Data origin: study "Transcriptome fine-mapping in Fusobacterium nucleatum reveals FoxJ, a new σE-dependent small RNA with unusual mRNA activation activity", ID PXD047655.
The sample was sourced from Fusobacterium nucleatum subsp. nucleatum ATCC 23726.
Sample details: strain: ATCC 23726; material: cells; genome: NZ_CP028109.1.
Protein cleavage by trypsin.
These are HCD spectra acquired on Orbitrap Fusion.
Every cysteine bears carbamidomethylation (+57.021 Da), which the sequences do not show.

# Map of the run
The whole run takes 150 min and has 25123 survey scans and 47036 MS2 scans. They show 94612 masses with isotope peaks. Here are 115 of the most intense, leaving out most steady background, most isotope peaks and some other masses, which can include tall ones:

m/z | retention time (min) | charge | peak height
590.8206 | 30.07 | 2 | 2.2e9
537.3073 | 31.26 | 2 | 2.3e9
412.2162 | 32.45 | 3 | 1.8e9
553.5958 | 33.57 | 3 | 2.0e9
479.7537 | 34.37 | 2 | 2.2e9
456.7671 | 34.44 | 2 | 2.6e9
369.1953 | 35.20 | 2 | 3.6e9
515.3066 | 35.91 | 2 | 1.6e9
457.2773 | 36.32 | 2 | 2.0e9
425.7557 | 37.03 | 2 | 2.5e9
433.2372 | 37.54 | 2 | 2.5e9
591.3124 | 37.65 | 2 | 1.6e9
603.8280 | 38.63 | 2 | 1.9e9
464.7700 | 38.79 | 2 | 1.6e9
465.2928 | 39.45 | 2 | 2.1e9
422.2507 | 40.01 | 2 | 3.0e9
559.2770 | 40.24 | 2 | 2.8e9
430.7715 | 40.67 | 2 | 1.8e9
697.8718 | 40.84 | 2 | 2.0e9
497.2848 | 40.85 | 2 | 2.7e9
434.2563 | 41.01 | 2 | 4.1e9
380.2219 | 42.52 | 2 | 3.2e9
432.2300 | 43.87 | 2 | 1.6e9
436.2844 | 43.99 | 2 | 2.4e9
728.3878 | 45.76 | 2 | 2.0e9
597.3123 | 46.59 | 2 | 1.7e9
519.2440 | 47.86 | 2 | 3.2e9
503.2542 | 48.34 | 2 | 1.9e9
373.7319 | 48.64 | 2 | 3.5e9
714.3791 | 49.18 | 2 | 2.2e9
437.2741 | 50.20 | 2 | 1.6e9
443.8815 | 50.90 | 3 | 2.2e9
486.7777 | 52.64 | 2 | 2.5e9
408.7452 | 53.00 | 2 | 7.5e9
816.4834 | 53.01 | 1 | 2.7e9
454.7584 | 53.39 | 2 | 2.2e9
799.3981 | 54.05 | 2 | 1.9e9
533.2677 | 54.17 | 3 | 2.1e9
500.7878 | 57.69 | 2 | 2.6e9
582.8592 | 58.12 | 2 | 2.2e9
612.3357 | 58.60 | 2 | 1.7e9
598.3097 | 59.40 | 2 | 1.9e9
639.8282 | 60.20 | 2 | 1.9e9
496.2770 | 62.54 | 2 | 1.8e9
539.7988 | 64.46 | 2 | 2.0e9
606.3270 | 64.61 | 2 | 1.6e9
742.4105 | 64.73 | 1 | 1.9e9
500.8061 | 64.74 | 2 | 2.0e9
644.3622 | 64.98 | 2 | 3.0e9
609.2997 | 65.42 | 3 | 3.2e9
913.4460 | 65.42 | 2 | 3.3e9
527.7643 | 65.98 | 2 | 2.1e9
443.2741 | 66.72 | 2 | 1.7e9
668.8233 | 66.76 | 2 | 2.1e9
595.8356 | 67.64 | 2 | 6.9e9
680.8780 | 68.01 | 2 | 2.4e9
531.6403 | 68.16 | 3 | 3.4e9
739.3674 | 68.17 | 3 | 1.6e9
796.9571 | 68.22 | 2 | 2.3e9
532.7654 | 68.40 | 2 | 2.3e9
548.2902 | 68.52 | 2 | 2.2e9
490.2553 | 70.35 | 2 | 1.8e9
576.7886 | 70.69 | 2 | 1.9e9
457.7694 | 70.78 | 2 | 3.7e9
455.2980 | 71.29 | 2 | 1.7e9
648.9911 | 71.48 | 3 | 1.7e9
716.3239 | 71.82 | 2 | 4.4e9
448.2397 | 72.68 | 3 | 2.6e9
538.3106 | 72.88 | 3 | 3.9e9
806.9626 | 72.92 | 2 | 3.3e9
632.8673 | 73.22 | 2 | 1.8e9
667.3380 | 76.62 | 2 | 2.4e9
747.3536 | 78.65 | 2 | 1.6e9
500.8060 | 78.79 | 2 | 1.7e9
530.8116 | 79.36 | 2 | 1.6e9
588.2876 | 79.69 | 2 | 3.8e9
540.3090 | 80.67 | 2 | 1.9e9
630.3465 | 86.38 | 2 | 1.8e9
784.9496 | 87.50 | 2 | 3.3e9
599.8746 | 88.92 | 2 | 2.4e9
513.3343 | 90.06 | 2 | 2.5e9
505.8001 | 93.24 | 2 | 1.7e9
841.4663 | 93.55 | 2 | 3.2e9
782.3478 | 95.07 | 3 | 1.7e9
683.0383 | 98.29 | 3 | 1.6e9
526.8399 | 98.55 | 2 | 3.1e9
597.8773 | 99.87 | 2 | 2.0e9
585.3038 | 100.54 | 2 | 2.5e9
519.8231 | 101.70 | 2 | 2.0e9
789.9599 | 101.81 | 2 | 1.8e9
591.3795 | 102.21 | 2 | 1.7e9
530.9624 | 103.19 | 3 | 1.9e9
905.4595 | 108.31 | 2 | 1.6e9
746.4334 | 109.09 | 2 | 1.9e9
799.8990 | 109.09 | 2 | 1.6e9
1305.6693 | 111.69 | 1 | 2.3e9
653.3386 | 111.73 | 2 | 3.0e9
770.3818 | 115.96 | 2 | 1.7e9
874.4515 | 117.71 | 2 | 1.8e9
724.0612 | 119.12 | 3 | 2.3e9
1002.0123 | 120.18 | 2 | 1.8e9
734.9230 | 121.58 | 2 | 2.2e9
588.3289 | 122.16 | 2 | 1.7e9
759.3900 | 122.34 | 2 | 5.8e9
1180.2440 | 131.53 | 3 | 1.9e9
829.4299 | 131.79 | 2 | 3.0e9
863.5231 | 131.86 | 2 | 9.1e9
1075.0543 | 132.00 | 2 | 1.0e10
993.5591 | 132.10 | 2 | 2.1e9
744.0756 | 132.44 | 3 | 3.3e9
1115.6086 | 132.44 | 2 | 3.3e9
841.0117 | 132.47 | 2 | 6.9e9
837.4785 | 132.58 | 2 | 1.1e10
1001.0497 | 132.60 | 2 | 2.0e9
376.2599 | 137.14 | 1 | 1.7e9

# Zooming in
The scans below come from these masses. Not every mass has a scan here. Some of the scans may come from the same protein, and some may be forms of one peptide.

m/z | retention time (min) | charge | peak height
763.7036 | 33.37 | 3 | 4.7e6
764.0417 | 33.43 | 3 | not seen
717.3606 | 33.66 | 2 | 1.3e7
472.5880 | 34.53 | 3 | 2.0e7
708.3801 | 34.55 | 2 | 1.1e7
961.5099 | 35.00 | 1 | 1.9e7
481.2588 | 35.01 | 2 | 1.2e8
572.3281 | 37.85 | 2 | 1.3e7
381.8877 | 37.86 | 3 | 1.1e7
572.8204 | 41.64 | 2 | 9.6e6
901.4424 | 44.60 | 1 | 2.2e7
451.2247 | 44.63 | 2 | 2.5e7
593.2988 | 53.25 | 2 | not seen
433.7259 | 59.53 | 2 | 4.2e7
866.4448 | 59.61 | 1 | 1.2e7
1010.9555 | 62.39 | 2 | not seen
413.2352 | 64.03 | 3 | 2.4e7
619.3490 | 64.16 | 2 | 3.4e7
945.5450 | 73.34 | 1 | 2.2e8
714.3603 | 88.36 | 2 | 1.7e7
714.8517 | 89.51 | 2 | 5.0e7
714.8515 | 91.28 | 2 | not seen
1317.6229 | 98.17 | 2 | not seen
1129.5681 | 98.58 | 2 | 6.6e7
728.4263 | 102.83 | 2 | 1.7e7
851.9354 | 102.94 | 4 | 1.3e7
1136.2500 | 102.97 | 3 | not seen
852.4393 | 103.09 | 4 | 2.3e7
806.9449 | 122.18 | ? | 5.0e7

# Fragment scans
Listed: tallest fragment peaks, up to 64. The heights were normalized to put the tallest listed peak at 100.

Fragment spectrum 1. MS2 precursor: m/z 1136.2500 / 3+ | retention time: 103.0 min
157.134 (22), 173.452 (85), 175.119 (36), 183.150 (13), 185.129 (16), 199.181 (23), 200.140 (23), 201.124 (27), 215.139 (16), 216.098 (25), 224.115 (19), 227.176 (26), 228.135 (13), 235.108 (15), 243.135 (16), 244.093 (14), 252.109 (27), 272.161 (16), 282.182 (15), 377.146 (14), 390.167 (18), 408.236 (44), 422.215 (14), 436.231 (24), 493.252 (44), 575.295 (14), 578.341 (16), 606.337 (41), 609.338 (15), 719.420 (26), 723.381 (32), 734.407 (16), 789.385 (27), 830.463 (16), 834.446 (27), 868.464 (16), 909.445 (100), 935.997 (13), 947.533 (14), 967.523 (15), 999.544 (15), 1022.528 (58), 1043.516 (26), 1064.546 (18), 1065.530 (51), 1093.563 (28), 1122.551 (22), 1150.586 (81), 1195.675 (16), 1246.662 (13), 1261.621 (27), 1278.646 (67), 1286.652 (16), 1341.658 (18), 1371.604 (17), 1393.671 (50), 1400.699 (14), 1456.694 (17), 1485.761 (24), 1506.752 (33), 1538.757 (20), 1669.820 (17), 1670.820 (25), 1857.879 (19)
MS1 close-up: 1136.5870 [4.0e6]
Interpreted peaks:
ion	m/z
y1	175.12
y5	609.34
y6	723.38
y8	909.45
y9	1022.53
y10	1093.56
y11	1150.59
y12	1278.65
y13	1393.67
y14	1506.75
y15	1669.82
b2	185.13
b4	436.23
b5	493.25
b6	606.34
b7	719.42
b8	834.45
b9	947.53
y12-17	1261.62
a2	157.13
a4	408.24
a6	578.34
LI-28 internal	199.18
IN-28 internal	200.14
LS internal	201.12
TI internal	215.14
DQ-28 internal	216.10
NH-28 internal	224.12
LI internal	227.18
IN internal	228.14
DQ internal	244.09
NH internal	252.11
GTI internal	272.16
INHG internal	422.22
y15 isotope	1670.82
ID: AINHGLIDLSGKNSIGM[Oxidation]YLDQGAIGENYGTIR 90%

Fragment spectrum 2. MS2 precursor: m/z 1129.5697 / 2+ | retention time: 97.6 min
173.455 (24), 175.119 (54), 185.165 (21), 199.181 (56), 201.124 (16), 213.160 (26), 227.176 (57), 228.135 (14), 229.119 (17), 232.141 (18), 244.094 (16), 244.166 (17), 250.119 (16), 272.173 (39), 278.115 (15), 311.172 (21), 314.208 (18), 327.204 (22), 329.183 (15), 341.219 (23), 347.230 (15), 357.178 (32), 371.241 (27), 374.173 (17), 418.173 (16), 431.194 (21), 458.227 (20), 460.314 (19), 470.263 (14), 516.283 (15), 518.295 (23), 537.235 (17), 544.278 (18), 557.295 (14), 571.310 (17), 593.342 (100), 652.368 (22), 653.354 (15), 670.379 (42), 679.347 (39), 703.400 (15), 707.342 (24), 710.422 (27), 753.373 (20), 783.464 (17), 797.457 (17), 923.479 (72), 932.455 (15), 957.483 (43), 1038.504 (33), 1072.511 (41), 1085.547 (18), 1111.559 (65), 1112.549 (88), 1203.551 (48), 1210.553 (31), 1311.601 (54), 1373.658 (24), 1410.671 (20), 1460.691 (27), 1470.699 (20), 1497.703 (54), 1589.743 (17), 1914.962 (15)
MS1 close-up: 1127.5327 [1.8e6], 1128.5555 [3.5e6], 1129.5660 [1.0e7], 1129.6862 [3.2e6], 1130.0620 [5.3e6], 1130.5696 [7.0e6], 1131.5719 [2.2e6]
Interpreted peaks:
ion	m/z
y1	175.12
y2	232.14
y7	753.37
y9	923.48
y10	1038.50
y12	1210.55
y13	1311.60
y14	1410.67
y15	1497.70
b2	213.16
b3	327.20
a2	185.17
GIG internal	228.14
ID: IVNYGTISVTGDDGIGMYAVGR 90%

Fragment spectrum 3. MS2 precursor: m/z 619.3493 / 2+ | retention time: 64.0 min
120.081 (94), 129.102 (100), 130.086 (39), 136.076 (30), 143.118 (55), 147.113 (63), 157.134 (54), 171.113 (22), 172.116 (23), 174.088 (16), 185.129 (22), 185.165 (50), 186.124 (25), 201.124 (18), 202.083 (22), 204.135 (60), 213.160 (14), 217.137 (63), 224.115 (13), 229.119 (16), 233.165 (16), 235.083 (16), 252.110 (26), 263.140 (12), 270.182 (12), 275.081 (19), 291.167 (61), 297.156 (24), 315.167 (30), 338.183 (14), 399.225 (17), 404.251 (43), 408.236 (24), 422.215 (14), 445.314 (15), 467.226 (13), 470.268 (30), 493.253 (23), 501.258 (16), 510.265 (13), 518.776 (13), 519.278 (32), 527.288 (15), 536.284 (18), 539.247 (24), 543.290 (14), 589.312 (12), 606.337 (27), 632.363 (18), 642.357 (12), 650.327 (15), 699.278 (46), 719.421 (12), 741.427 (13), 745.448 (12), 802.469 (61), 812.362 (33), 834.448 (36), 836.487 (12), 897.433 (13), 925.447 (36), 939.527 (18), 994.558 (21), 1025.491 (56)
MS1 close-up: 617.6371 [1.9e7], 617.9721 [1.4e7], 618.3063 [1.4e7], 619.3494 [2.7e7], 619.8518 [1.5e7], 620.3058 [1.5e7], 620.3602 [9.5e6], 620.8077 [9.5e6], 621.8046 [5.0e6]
Compared with scan 1, this peptide measures about 2169.04 Da lighter. The peaks in common include that scan's b2, b5, b6, b7 and b8.
Interpreted peaks:
ion	m/z
y1	147.11
y2	204.14
y3	291.17
y4	404.25
y5	519.28
y6	632.36
y7	745.45
y8	802.47
y9	939.53
y9^2	470.27
y10^2	527.29
b2	185.13
b5	493.25
b6	606.34
b7	719.42
b8	834.45
y1-18	129.10
y1-17	130.09
y2-18	186.12
y10-17^2	518.78
b6-17	589.31
a2	157.13
GLID internal	399.23
INHG internal	422.22
ID: AINHGLIDLSGK 99%
Looks chimeric with: NSILICGGYDK/2 at m/z 620.31, with b2 202.08, b3 315.17, y5 539.25, y6 699.28, y7 812.36, y8 925.45

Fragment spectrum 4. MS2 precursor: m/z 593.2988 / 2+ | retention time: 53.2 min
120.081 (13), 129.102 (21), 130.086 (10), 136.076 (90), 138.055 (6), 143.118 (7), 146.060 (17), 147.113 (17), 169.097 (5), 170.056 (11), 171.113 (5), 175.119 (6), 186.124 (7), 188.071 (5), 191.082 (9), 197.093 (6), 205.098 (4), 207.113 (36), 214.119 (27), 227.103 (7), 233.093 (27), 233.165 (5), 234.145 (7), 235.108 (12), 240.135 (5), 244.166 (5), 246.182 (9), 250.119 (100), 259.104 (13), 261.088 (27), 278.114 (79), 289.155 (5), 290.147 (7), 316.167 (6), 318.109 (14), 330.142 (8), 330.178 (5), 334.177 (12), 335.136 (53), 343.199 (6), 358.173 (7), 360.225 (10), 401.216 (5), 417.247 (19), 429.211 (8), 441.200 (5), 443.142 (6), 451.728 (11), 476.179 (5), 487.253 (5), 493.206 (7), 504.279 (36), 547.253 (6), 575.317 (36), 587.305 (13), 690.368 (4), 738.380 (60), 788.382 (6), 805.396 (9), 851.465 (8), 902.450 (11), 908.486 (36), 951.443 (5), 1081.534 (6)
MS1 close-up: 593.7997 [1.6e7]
Interpreted peaks:
ion	m/z
y1	147.11
y2	246.18
y3	360.23
y4	417.25
y5	504.28
y6	575.32
y7	738.38
y8	851.47
y9	908.49
b2	278.11
b3	335.14
y1-18	129.10
y1-17	130.09
y3-17	343.20
y5-17	487.25
b2-17	261.09
b3-17	318.11
a2	250.12
GI-28 internal	143.12
GI internal	171.11
NV-28 internal	186.12
YA-28 internal	207.11
NV internal	214.12
YA internal	235.11
SGN internal	259.10
ASGN internal	330.14
YGI internal	334.18
SGNV internal	358.17
imm Y	136.08
ID: NYGIYASGNVK 99%

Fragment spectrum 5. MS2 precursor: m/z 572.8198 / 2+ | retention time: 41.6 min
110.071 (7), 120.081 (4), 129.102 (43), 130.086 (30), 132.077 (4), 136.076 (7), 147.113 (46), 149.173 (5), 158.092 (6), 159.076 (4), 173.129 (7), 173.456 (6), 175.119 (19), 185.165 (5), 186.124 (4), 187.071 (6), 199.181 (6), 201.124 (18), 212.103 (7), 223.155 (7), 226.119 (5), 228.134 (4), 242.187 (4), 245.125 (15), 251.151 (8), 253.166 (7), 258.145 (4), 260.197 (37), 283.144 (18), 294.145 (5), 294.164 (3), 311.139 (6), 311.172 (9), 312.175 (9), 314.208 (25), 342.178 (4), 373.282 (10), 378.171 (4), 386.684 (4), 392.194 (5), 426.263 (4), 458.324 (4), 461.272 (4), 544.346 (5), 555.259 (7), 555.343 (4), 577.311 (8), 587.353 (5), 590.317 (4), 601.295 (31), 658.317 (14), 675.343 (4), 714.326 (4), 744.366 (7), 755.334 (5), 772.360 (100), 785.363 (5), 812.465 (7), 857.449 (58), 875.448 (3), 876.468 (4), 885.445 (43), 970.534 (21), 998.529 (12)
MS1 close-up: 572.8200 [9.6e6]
Interpreted peaks:
ion	m/z
y1	147.11
y2	260.20
y3	373.28
y5	544.35
y8	875.45
b5	601.30
b6	658.32
b7	772.36
b7^2	386.68
b8	885.45
b9	998.53
y1-18	129.10
y1-17	130.09
y2-18	242.19
b2-17	253.17
b7-17	755.33
b7-17^2	378.17
a7	744.37
a8	857.45
a9	970.53
NL internal	228.13
ID: IRDTN[Deamidated]GNLLK 95%

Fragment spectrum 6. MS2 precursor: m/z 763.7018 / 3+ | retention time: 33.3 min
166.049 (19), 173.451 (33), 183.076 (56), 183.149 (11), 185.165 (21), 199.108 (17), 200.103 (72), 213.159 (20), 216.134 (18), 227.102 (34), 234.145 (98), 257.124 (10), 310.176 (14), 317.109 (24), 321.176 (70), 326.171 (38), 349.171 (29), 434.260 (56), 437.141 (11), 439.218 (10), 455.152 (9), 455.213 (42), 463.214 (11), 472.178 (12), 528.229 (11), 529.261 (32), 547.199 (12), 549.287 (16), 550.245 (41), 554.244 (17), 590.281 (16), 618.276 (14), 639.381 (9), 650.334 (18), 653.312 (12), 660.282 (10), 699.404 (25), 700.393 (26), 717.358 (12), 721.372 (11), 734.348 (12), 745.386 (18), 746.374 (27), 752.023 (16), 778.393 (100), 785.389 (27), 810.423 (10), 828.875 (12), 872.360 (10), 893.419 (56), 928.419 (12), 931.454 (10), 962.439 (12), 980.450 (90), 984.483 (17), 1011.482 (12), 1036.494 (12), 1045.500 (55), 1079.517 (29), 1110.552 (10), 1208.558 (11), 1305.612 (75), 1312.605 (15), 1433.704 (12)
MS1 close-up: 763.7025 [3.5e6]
Interpreted peaks:
ion	m/z
y2	234.15
y3	321.18
y4	434.26
y5	549.29
y6	650.33
y7	721.37
y8	778.39
y9	893.42
y10	980.45
y11	1079.52
y12	1208.56
y13	1305.61
y13^2	653.31
y14	1433.70
y14^2	717.36
y18^2	931.45
y21^2	1045.50
b2	200.10
b3	257.12
b10	984.48
b19^2	928.42
y2-18	216.13
y10-18	962.44
y21-18^2	1036.49
b2-17	183.08
PE-28 internal	199.11
PE internal	227.10
PEV internal	326.17
PEVSN[Deamidated] internal	528.23
ID: AQGGNNEGKKPEVSN[Deamidated]GATDISSK 99%

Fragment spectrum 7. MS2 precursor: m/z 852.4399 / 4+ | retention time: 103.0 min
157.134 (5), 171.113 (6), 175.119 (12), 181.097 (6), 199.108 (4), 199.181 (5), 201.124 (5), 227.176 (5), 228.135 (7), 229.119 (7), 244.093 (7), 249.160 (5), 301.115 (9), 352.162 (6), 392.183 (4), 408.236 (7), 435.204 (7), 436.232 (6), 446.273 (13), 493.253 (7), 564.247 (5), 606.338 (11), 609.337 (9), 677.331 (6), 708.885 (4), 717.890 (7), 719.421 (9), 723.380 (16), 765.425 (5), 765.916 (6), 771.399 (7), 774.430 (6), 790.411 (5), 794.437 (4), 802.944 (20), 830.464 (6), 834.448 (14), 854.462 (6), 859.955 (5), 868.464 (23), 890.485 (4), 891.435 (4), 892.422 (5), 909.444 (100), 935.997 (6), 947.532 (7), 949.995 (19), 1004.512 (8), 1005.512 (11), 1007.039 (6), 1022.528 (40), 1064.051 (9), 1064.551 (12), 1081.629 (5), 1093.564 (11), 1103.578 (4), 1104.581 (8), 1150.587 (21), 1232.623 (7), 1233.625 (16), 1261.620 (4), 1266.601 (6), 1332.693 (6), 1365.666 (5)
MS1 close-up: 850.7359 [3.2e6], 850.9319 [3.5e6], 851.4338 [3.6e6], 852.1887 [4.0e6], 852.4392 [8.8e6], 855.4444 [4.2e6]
Same neutral mass as scan 1, at another charge and at about the same time. Shared peaks include scan 1's b9, y1, y5, y6, y8, y9, y10 and y11.
Interpreted peaks:
ion	m/z
y1	175.12
y4	446.27
y5	609.34
y6	723.38
y8	909.44
y9	1022.53
y10	1093.56
y11	1150.59
b4	436.23
b5	493.25
b6	606.34
b7	719.42
b8	834.45
b9	947.53
y8-18	891.44
y8-17	892.42
y9-18	1004.51
y12-17	1261.62
a2	157.13
a4	408.24
GL internal	171.11
LI-28 internal	199.18
LS internal	201.12
LI internal	227.18
IN internal	228.14
ID internal	229.12
DQ internal	244.09
DQG internal	301.12
YLD internal	392.18
ID: AINHGLIDLSGKNSIGM[Oxidation]YLDQGAIGENYGTIR 90%
Looks chimeric with: GNPTVEVDVILECGAK/2 at m/z 850.93, with y4 435.20, y5 564.25, y6 677.33, y7 790.41, y10 1103.58, y11 1232.62

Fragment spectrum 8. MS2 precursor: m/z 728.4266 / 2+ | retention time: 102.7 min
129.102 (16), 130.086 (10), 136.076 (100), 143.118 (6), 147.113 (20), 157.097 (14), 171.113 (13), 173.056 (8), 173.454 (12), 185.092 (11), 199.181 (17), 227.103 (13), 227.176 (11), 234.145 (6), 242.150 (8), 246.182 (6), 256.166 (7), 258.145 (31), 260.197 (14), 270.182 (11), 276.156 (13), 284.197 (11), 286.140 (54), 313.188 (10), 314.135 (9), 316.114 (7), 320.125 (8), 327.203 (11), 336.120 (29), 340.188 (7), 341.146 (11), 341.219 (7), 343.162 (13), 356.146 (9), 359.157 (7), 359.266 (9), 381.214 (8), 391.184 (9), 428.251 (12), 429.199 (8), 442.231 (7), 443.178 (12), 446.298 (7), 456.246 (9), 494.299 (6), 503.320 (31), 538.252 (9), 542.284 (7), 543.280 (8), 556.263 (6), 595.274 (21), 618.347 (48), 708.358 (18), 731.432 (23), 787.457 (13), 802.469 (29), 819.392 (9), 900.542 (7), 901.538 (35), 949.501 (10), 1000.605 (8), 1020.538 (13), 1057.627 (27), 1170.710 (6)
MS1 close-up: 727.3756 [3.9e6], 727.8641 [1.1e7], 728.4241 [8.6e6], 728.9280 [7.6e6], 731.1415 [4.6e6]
Interpreted peaks:
ion	m/z
y1	147.11
y2	260.20
y3	359.27
y4	446.30
y5	503.32
y6	618.35
y7	731.43
y8	802.47
y9	901.54
y10	1000.61
y11	1057.63
y12	1170.71
b2	173.06
b3	286.14
b5	456.25
y1-18	129.10
y1-17	130.09
b4-18	381.21
a3	258.15
a5	428.25
GVV internal	256.17
IGV internal	270.18
GII internal	284.20
GVVA internal	327.20
GIIG internal	341.22
N[Deamidated]GSV internal	359.16
ID: DGIIGVVALN[Deamidated]GSVIK 99%

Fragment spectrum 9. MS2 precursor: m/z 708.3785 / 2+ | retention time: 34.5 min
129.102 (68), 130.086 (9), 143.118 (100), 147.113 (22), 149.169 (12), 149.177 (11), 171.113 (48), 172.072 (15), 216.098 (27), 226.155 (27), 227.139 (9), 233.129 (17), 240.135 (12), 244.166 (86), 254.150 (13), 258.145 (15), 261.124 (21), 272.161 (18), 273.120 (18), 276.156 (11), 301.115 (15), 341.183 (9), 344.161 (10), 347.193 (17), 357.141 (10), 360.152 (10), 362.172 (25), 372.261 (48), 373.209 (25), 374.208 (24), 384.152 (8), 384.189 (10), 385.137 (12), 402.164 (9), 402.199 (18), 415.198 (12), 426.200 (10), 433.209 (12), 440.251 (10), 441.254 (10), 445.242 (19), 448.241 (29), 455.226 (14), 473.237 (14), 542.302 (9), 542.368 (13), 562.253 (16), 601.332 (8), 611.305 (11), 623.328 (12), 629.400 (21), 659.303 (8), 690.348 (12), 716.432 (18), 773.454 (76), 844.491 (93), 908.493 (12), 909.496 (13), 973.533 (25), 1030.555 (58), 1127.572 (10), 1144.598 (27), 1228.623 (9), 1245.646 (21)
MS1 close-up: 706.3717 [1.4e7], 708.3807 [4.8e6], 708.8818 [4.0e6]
Interpreted peaks:
ion	m/z
y1	147.11
y2	244.17
y3	372.26
y5	542.37
y6	629.40
y7	716.43
y8	773.45
y9	844.49
y10	973.53
y11	1030.56
y12	1144.60
y13	1245.65
y13^2	623.33
b2	171.11
b3	272.16
y1-18	129.10
y1-17	130.09
y2-18	226.16
y2-17	227.14
y12-17	1127.57
y13-17	1228.62
b3-18	254.15
b5-17	426.20
a2	143.12
NG internal	172.07
TN internal	216.10
SGI-18 internal	240.14
SGI internal	258.15
TNG internal	273.12
NGE internal	301.12
TNGE internal	402.16
ID: GITNGEAGSSGIKPK 99%

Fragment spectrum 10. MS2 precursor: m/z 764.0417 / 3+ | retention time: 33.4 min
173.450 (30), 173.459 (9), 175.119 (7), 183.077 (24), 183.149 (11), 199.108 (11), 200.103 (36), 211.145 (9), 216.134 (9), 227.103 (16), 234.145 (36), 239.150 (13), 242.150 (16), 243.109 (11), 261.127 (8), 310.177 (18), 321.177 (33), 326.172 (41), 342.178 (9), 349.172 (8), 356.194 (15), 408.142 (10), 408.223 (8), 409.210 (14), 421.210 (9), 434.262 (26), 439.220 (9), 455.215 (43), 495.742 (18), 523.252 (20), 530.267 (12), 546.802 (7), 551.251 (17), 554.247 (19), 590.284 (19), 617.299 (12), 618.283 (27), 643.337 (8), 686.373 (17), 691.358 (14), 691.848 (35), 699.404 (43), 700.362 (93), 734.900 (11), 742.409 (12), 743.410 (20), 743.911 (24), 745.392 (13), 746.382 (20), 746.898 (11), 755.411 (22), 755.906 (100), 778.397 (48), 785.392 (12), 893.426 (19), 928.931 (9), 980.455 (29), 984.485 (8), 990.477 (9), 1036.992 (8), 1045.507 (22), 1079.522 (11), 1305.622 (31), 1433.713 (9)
Interpreted peaks:
ion	m/z
y2	234.15
y3	321.18
y4	434.26
y8	778.40
y9	893.43
y10	980.46
y11	1079.52
y13	1305.62
y14	1433.71
y21^2	1045.51
b2	200.10
b10	984.49
y2-18	216.13
y21-17^2	1036.99
b2-17	183.08
QGG internal	243.11
PEV internal	326.17
ID: AQGGNNEGKKPEVSN[Deamidated]GATDISSK isolated at M+1 90%

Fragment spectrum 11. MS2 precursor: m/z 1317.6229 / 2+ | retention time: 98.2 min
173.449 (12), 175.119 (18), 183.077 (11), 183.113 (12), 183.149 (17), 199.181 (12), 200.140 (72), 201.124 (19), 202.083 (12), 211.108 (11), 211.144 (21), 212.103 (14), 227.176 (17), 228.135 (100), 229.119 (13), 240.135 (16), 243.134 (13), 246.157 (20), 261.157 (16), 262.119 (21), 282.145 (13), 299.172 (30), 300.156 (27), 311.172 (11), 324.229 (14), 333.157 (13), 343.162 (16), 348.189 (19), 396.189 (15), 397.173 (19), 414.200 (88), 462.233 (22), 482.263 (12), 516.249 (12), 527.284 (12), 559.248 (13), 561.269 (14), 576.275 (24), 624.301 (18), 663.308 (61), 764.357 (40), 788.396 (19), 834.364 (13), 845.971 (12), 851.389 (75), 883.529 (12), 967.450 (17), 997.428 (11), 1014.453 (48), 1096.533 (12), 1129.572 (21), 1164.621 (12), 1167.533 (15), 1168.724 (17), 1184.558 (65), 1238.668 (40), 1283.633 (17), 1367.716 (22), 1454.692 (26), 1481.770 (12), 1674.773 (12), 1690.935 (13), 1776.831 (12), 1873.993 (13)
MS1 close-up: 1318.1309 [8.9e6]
Interpreted peaks:
ion	m/z
y2	261.16
y3	348.19
y4	462.23
y5	576.28
y6	663.31
y7	764.36
y8	851.39
y9	1014.45
y11	1184.56
y12	1283.63
y14	1454.69
y16	1674.77
b2	228.14
b3	299.17
b4	414.20
b5	527.28
b7	788.40
y5-17	559.25
y8-17	834.36
y9-17	997.43
y11-17	1167.53
b2-17	211.11
b3-17	282.15
b4-18	396.19
b4-17	397.17
b6-17	624.30
a2	200.14
DI-28 internal	201.12
SN internal	202.08
DI internal	229.12
NF internal	262.12
LAD internal	300.16
NFA internal	333.16
DIN internal	343.16
ID: NLADINFATGYGNVGLYSTSNNSNK 99%

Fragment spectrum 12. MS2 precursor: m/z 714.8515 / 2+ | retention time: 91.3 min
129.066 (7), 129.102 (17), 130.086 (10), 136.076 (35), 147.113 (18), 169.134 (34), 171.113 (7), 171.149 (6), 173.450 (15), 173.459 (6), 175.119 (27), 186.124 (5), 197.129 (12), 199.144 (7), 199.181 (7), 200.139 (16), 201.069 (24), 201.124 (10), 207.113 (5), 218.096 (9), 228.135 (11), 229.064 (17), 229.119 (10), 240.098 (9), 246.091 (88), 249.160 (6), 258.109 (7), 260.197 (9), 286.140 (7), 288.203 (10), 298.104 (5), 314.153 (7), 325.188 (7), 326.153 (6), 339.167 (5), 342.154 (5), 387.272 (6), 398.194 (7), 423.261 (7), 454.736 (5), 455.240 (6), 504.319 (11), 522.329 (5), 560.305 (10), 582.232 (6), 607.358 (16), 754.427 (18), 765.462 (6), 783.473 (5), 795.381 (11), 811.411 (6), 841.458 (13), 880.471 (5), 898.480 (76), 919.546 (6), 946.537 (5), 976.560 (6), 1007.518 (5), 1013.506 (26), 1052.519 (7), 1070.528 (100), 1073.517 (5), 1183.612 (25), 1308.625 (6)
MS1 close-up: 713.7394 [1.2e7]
Interpreted peaks:
ion	m/z
y1	175.12
y2	288.20
y3	387.27
y5	607.36
y6	754.43
y7	841.46
y8	898.48
y9	1013.51
y10	1070.53
y11	1183.61
b2	246.09
y8-18	880.47
y10-18	1052.52
b2-17	229.06
a2	218.10
IG internal	171.11
NI-28 internal	200.14
NI internal	228.14
IGN[Deamidated] internal	286.14
imm Y	136.08
ID: MNIGN[Deamidated]GSFGYVIR 99%

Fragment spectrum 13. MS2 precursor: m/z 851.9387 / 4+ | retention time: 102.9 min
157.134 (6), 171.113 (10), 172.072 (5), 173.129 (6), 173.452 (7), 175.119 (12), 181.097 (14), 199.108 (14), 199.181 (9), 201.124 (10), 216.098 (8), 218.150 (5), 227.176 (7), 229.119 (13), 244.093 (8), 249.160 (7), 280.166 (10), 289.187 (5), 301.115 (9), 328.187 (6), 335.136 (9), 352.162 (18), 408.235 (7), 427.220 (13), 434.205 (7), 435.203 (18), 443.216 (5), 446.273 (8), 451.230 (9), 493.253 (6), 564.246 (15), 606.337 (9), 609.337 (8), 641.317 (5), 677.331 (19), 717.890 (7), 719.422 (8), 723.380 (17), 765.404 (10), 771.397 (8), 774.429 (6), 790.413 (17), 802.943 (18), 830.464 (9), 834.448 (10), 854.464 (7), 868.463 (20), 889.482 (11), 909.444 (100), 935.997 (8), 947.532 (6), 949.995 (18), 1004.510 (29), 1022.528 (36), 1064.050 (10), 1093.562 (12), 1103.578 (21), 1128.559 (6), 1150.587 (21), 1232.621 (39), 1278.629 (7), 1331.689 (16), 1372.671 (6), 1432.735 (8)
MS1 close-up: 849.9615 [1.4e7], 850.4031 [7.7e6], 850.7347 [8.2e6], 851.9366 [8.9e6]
Relative to scan 1, the neutral mass is about 2.00 Da lighter. Shared peaks include scan 1's b9, y1, y5, y6, y8, y9, y10 and y11.
Interpreted peaks:
ion	m/z
y1	175.12
y4	446.27
y5	609.34
y6	723.38
y8	909.44
y9	1022.53
y10	1093.56
y11	1150.59
b5	493.25
b6	606.34
b7	719.42
b8	834.45
b9	947.53
b14^2	717.89
b15^2	774.43
b16^2	802.94
b17^2	868.46
b18^2	950.00
b20^2	1064.05
b22^3	771.40
y9-18	1004.51
a2	157.13
GL internal	171.11
LS-28 internal	173.13
LI-28 internal	199.18
LS internal	201.12
DQ-28 internal	216.10
LI internal	227.18
ID internal	229.12
DQ internal	244.09
DQG internal	301.12
NYG internal	335.14
ID: AINHGLIDLSGK[Methyl]NSIGMYLDQGAIGENYGTIR 80%

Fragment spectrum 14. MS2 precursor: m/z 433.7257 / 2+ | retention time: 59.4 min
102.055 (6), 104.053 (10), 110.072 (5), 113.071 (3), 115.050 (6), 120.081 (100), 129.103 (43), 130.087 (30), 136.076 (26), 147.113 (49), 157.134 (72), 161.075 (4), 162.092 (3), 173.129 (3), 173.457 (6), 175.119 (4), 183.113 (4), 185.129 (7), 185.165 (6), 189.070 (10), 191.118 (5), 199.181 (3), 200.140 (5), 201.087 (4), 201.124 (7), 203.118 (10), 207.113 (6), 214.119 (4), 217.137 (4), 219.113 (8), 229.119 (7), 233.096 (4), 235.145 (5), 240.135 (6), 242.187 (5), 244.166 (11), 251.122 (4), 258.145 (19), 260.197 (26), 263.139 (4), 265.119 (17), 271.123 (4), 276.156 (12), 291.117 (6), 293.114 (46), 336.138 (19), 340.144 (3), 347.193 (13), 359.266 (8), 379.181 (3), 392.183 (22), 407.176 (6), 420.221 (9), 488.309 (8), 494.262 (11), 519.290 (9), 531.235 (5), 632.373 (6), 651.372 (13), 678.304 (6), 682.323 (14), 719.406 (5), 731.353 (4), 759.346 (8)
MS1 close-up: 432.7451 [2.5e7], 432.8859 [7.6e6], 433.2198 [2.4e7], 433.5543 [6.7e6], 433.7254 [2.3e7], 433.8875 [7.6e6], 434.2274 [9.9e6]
Interpreted peaks:
ion	m/z
y1	147.11
y2	276.16
y3	347.19
y4	494.26
y6	682.32
b2	185.13
y1-18	129.10
y1-17	130.09
y2-18	258.15
a2	157.13
GM-28 internal	161.08
GM internal	189.07
FA-28 internal	191.12
AE internal	201.09
FA internal	219.11
GMF internal	336.14
GMFA internal	407.18
imm E	102.06
imm M	104.05
imm F	120.08
ID: AIGMFAEK 99%

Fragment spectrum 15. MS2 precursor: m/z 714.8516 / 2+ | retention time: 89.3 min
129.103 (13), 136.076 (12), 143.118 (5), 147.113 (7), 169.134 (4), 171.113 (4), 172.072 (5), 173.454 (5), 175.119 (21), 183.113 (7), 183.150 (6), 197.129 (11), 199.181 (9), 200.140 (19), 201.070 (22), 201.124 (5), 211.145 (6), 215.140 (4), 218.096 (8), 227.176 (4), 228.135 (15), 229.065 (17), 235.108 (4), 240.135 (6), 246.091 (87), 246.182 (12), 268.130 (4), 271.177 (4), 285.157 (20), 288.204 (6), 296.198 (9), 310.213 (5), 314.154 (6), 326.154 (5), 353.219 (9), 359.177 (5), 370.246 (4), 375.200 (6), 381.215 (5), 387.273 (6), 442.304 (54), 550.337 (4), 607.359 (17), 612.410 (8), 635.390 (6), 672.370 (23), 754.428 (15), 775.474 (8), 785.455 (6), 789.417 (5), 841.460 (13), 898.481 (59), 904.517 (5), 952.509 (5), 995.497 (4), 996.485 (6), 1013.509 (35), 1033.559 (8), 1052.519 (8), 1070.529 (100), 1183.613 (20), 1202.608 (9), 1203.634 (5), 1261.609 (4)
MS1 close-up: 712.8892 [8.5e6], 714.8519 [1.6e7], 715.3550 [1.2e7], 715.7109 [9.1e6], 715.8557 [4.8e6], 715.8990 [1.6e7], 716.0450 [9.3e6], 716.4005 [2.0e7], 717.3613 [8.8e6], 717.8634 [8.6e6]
The same precursor as scan 12, but 2 min earlier. Shared peaks include scan 12's y3, y5, y6, y7, y8, y9, y10 and y11.
Interpreted peaks:
ion	m/z
y1	175.12
y2	288.20
y3	387.27
y4	550.34
y5	607.36
y6	754.43
y7	841.46
y8	898.48
y9	1013.51
y10	1070.53
y11	1183.61
b2	246.09
b3	359.18
y2-17	271.18
y3-17	370.25
y9-18	995.50
y9-17	996.49
y10-18	1052.52
b2-17	229.07
a2	218.10
IG-28 internal	143.12
IG internal	171.11
NI-28 internal	200.14
NI internal	228.14
SF internal	235.11
NIG internal	285.16
imm Y	136.08
ID: MNIGN[Deamidated]GSFGYVIR 99%

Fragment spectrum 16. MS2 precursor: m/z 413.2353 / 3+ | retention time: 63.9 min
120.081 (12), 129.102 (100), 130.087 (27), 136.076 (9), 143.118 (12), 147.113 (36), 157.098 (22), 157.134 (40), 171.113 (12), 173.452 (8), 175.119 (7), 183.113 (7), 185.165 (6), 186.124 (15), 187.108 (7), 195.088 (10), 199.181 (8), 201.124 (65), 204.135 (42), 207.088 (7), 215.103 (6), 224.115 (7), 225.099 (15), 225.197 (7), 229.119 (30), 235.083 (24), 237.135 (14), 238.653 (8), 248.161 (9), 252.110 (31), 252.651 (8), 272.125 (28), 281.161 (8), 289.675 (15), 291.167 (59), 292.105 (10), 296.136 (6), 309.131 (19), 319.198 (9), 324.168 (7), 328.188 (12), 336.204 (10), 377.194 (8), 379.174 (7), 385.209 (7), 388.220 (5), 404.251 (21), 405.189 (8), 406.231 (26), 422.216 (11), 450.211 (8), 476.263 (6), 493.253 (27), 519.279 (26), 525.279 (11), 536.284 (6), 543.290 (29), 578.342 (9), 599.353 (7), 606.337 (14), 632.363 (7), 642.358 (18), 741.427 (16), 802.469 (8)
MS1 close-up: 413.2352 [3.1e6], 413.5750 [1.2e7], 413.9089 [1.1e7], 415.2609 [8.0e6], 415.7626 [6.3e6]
The same neutral mass as scan 3, in a different charge state and at about the same time. The peaks in common include that scan's b6, y1, y2, y3, y4, y5, y6 and y8.
Interpreted peaks:
ion	m/z
y1	147.11
y2	204.14
y3	291.17
y4	404.25
y5	519.28
y6	632.36
y8	802.47
b5	493.25
b6	606.34
y1-18	129.10
y1-17	130.09
y2-18	186.12
y2-17	187.11
b3-18	281.16
a2	157.13
a6	578.34
NHG internal	309.13
INHG internal	422.22
ID: AINHGLIDLSGK 99%
Looks chimeric with: LGVDIVVHSATK/3 at m/z 413.58, with b2 171.11, y2 248.16, y3 319.20, b4 385.21, y4 406.23, y5 543.29, y6 642.36, y7 741.43

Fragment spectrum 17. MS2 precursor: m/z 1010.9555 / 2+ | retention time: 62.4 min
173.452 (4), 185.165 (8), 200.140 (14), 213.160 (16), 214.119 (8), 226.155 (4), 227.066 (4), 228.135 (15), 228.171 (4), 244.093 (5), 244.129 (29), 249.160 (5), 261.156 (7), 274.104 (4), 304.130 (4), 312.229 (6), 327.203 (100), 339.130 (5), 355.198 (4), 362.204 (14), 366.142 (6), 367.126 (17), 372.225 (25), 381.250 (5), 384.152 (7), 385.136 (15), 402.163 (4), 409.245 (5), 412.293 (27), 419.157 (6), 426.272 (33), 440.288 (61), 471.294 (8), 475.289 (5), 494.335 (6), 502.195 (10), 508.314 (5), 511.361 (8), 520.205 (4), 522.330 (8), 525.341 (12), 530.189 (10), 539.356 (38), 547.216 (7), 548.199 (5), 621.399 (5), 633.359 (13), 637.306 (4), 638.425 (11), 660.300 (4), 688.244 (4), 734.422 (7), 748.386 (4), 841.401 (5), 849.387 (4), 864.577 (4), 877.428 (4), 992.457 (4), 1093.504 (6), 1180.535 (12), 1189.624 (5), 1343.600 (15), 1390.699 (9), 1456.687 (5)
Interpreted peaks:
ion	m/z
y2	261.16
y3	362.20
y4	475.29
y6	633.36
y7	748.39
y8	877.43
y9	992.46
y10	1093.50
y11	1180.54
y12	1343.60
y13	1456.69
b2	244.09
b4	402.16
y2-17	244.13
b2-17	227.07
b4-18	384.15
b4-17	385.14
b5-18	547.22
b5-17	548.20
b6-18	660.30
DGT internal	274.10
ID: QDGTYIYSTDEDGTITNK 99%

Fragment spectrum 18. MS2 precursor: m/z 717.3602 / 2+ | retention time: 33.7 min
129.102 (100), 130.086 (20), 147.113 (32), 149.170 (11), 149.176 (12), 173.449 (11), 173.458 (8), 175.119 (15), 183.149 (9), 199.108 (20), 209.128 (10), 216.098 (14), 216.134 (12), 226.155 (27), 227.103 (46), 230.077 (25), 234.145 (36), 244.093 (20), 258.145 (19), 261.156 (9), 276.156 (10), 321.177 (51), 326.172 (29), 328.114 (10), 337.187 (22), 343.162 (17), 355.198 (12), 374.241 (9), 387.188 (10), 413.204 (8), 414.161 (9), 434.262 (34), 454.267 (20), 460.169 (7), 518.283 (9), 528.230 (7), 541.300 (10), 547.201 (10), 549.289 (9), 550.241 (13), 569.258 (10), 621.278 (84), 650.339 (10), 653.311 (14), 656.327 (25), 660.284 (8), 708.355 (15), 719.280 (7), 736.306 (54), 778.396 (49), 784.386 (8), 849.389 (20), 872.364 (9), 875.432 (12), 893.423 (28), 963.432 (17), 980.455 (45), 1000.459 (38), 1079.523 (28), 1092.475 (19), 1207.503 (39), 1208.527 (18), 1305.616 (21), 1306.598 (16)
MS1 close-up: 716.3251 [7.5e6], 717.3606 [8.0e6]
Relative to scan 6, the neutral mass is about 855.38 Da lighter. Recurring here: scan 6's y5, y6, y8, y9, y10, y11, y13 and y13^2.
Interpreted peaks:
ion	m/z
y1	147.11
y2	234.15
y3	321.18
y4	434.26
y5	549.29
y6	650.34
y8	778.40
y9	893.42
y10	980.46
y11	1079.52
y13	1305.62
y13^2	653.31
b2	226.16
b3	355.20
b4	454.27
b5	541.30
b6	656.33
b8	784.39
b10	1000.46
y1-18	129.10
y1-17	130.09
y2-18	216.13
y10-17	963.43
b2-17	209.13
b3-18	337.19
precursor-18^2	708.36
PE-28 internal	199.11
PE internal	227.10
N[Deamidated]GA internal	244.09
PEV internal	326.17
PEVS internal	413.20
PEVSN[Deamidated] internal	528.23
ID: KPEVSN[Deamidated]GATDISSK 99%

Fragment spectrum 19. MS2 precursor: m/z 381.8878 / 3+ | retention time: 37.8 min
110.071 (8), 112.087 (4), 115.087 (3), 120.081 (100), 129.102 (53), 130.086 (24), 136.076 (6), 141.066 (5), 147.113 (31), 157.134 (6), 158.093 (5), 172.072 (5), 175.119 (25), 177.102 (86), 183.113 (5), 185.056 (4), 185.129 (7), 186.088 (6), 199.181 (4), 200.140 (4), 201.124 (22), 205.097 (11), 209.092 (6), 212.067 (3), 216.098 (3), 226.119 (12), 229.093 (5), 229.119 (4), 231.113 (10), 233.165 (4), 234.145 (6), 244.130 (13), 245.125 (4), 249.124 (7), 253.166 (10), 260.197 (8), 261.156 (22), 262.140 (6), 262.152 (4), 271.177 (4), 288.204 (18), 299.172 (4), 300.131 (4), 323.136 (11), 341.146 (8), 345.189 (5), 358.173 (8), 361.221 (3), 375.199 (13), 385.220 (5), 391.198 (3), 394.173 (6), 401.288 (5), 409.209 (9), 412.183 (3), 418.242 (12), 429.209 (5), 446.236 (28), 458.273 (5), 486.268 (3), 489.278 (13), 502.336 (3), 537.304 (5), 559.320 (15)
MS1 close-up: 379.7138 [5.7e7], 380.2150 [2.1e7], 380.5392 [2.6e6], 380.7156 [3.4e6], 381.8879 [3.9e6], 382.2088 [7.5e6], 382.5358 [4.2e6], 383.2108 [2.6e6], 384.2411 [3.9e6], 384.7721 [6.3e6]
Interpreted peaks:
ion	m/z
y1	147.11
y2	260.20
b3	385.22
b4	486.27
y1-18	129.10
y1-17	130.09
b2-17	253.17
a4	458.27
imm R-17	112.09
ID: IRDTNGNLLK 90%

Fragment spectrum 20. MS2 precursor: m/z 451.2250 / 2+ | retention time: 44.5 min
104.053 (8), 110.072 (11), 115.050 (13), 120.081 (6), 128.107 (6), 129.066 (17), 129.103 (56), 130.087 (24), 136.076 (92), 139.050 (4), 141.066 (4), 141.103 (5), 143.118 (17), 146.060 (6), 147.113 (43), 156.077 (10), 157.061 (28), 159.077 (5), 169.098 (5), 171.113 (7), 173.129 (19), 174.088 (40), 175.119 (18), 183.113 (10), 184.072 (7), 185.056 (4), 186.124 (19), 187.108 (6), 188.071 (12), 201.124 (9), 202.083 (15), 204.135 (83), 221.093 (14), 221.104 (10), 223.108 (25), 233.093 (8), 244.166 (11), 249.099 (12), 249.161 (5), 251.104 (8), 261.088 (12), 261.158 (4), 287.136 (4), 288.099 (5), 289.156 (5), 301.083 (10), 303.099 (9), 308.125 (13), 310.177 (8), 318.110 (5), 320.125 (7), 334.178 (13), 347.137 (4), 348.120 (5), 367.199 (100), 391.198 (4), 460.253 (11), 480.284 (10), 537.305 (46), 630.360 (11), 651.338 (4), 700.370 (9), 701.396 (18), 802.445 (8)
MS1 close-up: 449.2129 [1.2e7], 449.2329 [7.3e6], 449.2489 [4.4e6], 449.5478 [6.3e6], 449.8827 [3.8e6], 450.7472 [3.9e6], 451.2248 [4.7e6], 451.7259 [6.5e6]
Interpreted peaks:
ion	m/z
y1	147.11
y2	204.14
y3	367.20
y4	480.28
y5	537.31
y6	700.37
b2	202.08
y1-18	129.10
y1-17	130.09
y2-18	186.12
y2-17	187.11
b2-18	184.07
b2-17	185.06
b3-18	347.14
b3-17	348.12
a2	174.09
GI-28 internal	143.12
GI internal	171.11
YG internal	221.09
SY-28 internal	223.11
SY-18 internal	233.09
SY internal	251.10
SYG internal	308.13
YGI internal	334.18
GIYG internal	391.20
imm Y	136.08
ID: NSYGIYGK 99%

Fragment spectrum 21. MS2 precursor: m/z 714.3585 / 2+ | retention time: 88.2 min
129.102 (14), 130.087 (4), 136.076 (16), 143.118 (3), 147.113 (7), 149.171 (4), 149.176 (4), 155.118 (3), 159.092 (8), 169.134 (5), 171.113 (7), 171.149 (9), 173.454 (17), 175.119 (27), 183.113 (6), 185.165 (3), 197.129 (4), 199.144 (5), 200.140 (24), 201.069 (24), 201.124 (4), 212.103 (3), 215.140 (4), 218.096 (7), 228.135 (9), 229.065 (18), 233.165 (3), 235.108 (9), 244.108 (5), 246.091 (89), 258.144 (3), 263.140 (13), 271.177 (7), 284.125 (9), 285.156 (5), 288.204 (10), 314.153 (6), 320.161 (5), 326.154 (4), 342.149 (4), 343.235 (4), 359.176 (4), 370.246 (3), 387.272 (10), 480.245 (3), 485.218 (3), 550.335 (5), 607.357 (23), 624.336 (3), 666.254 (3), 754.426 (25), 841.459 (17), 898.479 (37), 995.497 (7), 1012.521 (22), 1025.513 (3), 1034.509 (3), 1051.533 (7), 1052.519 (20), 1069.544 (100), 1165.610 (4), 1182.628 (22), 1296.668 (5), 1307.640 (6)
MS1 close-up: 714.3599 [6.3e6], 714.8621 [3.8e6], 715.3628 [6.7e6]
Relative to scan 12, the neutral mass is about 0.99 Da lighter. Shared peaks include scan 12's b2, y1, y2, y3, y5, y6, y7 and y8. Shifted by that mass: that scan's y9 to 1012.52, y10 to 1069.54, y11 to 1182.63.
Interpreted peaks:
ion	m/z
y1	175.12
y2	288.20
y3	387.27
y4	550.34
y5	607.36
y6	754.43
y7	841.46
y8	898.48
y9	1012.52
y10	1069.54
y11	1182.63
y12	1296.67
b2	246.09
b3	359.18
y2-17	271.18
y3-17	370.25
y9-17	995.50
y10-18	1051.53
y10-17	1052.52
y11-17	1165.61
b2-17	229.07
b3-17	342.15
a2	218.10
IG-28 internal	143.12
IG internal	171.11
NI-28 internal	200.14
NI internal	228.14
SF internal	235.11
YV internal	263.14
NIG internal	285.16
GYV internal	320.16
imm Y	136.08
ID: MNIGNGSFGYVIR 99%

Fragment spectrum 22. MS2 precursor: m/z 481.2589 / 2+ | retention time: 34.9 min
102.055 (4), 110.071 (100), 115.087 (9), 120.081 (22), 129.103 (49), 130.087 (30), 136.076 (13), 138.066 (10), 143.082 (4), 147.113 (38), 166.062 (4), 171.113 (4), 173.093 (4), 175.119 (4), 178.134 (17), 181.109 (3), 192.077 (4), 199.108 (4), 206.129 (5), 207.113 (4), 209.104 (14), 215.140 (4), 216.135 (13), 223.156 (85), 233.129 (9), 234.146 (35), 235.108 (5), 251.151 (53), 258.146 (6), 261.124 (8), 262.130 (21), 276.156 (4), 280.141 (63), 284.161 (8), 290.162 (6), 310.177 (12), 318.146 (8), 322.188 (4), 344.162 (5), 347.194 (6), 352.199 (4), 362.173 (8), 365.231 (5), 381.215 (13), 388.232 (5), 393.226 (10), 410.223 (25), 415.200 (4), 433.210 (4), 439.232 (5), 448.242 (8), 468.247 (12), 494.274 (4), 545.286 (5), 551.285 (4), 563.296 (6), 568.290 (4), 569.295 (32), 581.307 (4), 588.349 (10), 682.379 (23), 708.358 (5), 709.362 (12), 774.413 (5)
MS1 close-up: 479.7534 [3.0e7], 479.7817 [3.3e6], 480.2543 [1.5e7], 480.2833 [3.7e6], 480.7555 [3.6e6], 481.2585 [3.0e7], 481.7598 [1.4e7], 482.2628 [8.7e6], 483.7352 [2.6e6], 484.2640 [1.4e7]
Interpreted peaks:
ion	m/z
y1	147.11
y2	234.15
y3	381.22
y4	468.25
y5	569.30
y6	682.38
y7^2	410.22
b2	143.08
b3	280.14
b4	393.23
b5	494.27
b6	581.31
y1-18	129.10
y1-17	130.09
y2-18	216.14
y5-18	551.29
b3-18	262.13
b6-18	563.30
a2	115.09
a4	365.23
AH-28 internal	181.11
SF-28 internal	207.11
AH internal	209.10
IT internal	215.14
HI-28 internal	223.16
SF internal	235.11
HI internal	251.15
AHI internal	322.19
HIT internal	352.20
HITS internal	439.23
imm H	110.07
imm F	120.08
ID: AAHITSFSK 99%

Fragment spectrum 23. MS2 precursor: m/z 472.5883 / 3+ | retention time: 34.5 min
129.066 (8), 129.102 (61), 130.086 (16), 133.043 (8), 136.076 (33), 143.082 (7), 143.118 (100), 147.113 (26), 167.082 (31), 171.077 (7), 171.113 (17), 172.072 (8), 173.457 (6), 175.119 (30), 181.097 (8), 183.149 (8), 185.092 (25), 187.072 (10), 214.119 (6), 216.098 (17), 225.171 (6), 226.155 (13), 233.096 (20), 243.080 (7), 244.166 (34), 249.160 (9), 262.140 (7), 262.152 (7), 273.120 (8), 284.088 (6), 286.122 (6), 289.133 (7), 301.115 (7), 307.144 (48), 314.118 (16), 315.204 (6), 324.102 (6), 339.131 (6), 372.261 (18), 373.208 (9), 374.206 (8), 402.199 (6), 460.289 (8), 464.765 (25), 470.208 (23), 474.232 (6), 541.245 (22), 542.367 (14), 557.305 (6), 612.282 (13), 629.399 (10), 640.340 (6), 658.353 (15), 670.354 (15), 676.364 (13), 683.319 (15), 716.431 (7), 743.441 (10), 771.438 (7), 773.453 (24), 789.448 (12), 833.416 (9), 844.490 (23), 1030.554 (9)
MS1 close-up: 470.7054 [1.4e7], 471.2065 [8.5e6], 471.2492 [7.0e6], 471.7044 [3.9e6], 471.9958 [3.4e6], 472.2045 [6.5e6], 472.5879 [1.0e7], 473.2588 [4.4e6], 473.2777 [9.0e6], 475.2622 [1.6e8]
The same neutral mass as scan 9, at another charge and at about the same time. Recurring here: scan 9's y2, y3, y5, y6, y7, y8, y9 and y11.
Interpreted peaks:
ion	m/z
y1	147.11
y2	244.17
y3	372.26
y5	542.37
y6	629.40
y6^2	315.20
y7	716.43
y8	773.45
y9	844.49
y11	1030.55
b2	171.11
y1-18	129.10
y1-17	130.09
y2-18	226.16
a2	143.12
AGS internal	216.10
TNG internal	273.12
NGE internal	301.12
ID: GITNGEAGSSGIKPK 99%
Looks chimeric with: EMAAAYCK/2 at m/z 472.20, with y2 307.14, y3 470.21, y4 541.25, y5 612.28, y6 683.32

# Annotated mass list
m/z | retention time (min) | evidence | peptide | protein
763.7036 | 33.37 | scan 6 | AQGGNNEGKKPEVSN[Deamidated]GATDISSK | Autotransporter beta-domain protein (D5RBW2)
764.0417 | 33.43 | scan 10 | AQGGNNEGKKPEVSN[Deamidated]GATDISSK isolated at M+1 | Autotransporter beta-domain protein (D5RBW2)
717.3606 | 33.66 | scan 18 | KPEVSN[Deamidated]GATDISSK | Autotransporter beta-domain protein (D5RBW2)
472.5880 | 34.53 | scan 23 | GITNGEAGSSGIKPK | Autotransporter beta-domain protein (D5RBW2)
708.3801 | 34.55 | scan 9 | GITNGEAGSSGIKPK | Autotransporter beta-domain protein (D5RBW2)
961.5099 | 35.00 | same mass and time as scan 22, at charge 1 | AAHITSFSK | Autotransporter beta-domain protein (D5RBW2)
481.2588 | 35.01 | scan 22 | AAHITSFSK | Autotransporter beta-domain protein (D5RBW2)
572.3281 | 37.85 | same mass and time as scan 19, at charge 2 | IRDTNGNLLK | Autotransporter beta-domain protein (D5RBW2)
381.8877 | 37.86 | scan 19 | IRDTNGNLLK | Autotransporter beta-domain protein (D5RBW2)
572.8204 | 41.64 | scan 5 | IRDTN[Deamidated]GNLLK | Autotransporter beta-domain protein (D5RBW2)
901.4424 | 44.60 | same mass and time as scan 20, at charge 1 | NSYGIYGK | Autotransporter beta-domain protein (D5RBW2)
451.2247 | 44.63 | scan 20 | NSYGIYGK | Autotransporter beta-domain protein (D5RBW2)
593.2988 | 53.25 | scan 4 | NYGIYASGNVK | Autotransporter beta-domain protein (D5RBW2)
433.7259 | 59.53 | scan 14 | AIGMFAEK | Autotransporter beta-domain protein (D5RBW2)
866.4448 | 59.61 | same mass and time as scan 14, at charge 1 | AIGMFAEK | Autotransporter beta-domain protein (D5RBW2)
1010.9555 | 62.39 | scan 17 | QDGTYIYSTDEDGTITNK | Autotransporter beta-domain protein (D5RBW2)
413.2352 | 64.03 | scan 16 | AINHGLIDLSGK | Autotransporter beta-domain protein (D5RBW2)
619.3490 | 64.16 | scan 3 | AINHGLIDLSGK | Autotransporter beta-domain protein (D5RBW2)
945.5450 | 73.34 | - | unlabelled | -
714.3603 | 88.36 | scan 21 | MNIGNGSFGYVIR | Autotransporter beta-domain protein (D5RBW2)
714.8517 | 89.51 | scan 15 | MNIGN[Deamidated]GSFGYVIR | Autotransporter beta-domain protein (D5RBW2)
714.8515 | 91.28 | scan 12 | MNIGN[Deamidated]GSFGYVIR | Autotransporter beta-domain protein (D5RBW2)
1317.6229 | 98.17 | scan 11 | NLADINFATGYGNVGLYSTSNNSNK | Autotransporter beta-domain protein (D5RBW2)
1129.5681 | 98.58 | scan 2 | IVNYGTISVTGDDGIGMYAVGR | Autotransporter beta-domain protein (D5RBW2)
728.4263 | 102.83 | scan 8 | DGIIGVVALN[Deamidated]GSVIK | Autotransporter beta-domain protein (D5RBW2)
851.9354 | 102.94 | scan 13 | AINHGLIDLSGK[Methyl]NSIGMYLDQGAIGENYGTIR (uncertain) | Autotransporter beta-domain protein (D5RBW2), if the peptide is right
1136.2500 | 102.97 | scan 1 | AINHGLIDLSGKNSIGM[Oxidation]YLDQGAIGENYGTIR | Autotransporter beta-domain protein (D5RBW2)
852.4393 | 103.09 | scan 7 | AINHGLIDLSGKNSIGM[Oxidation]YLDQGAIGENYGTIR | Autotransporter beta-domain protein (D5RBW2)
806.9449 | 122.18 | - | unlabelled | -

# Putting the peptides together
- Scans 1, 2, 3, 4, 5, 6, 7, 8, 9, 10, 11, 12, 14, 15, 16, 17, 18, 19, 20, 21, 22 and 23: 15 peptides of Autotransporter beta-domain protein (HMPREF0397_0697, D5RBW2). These scans cover residues 1240-1247, 1318-1325, 1380-1401, 1419-1436, 1446-1496, 1504-1513, 1549-1570, 1574-1605, 1613-1627 and 1645-1667 of its 2214 residues. Scan 13 may belong here too.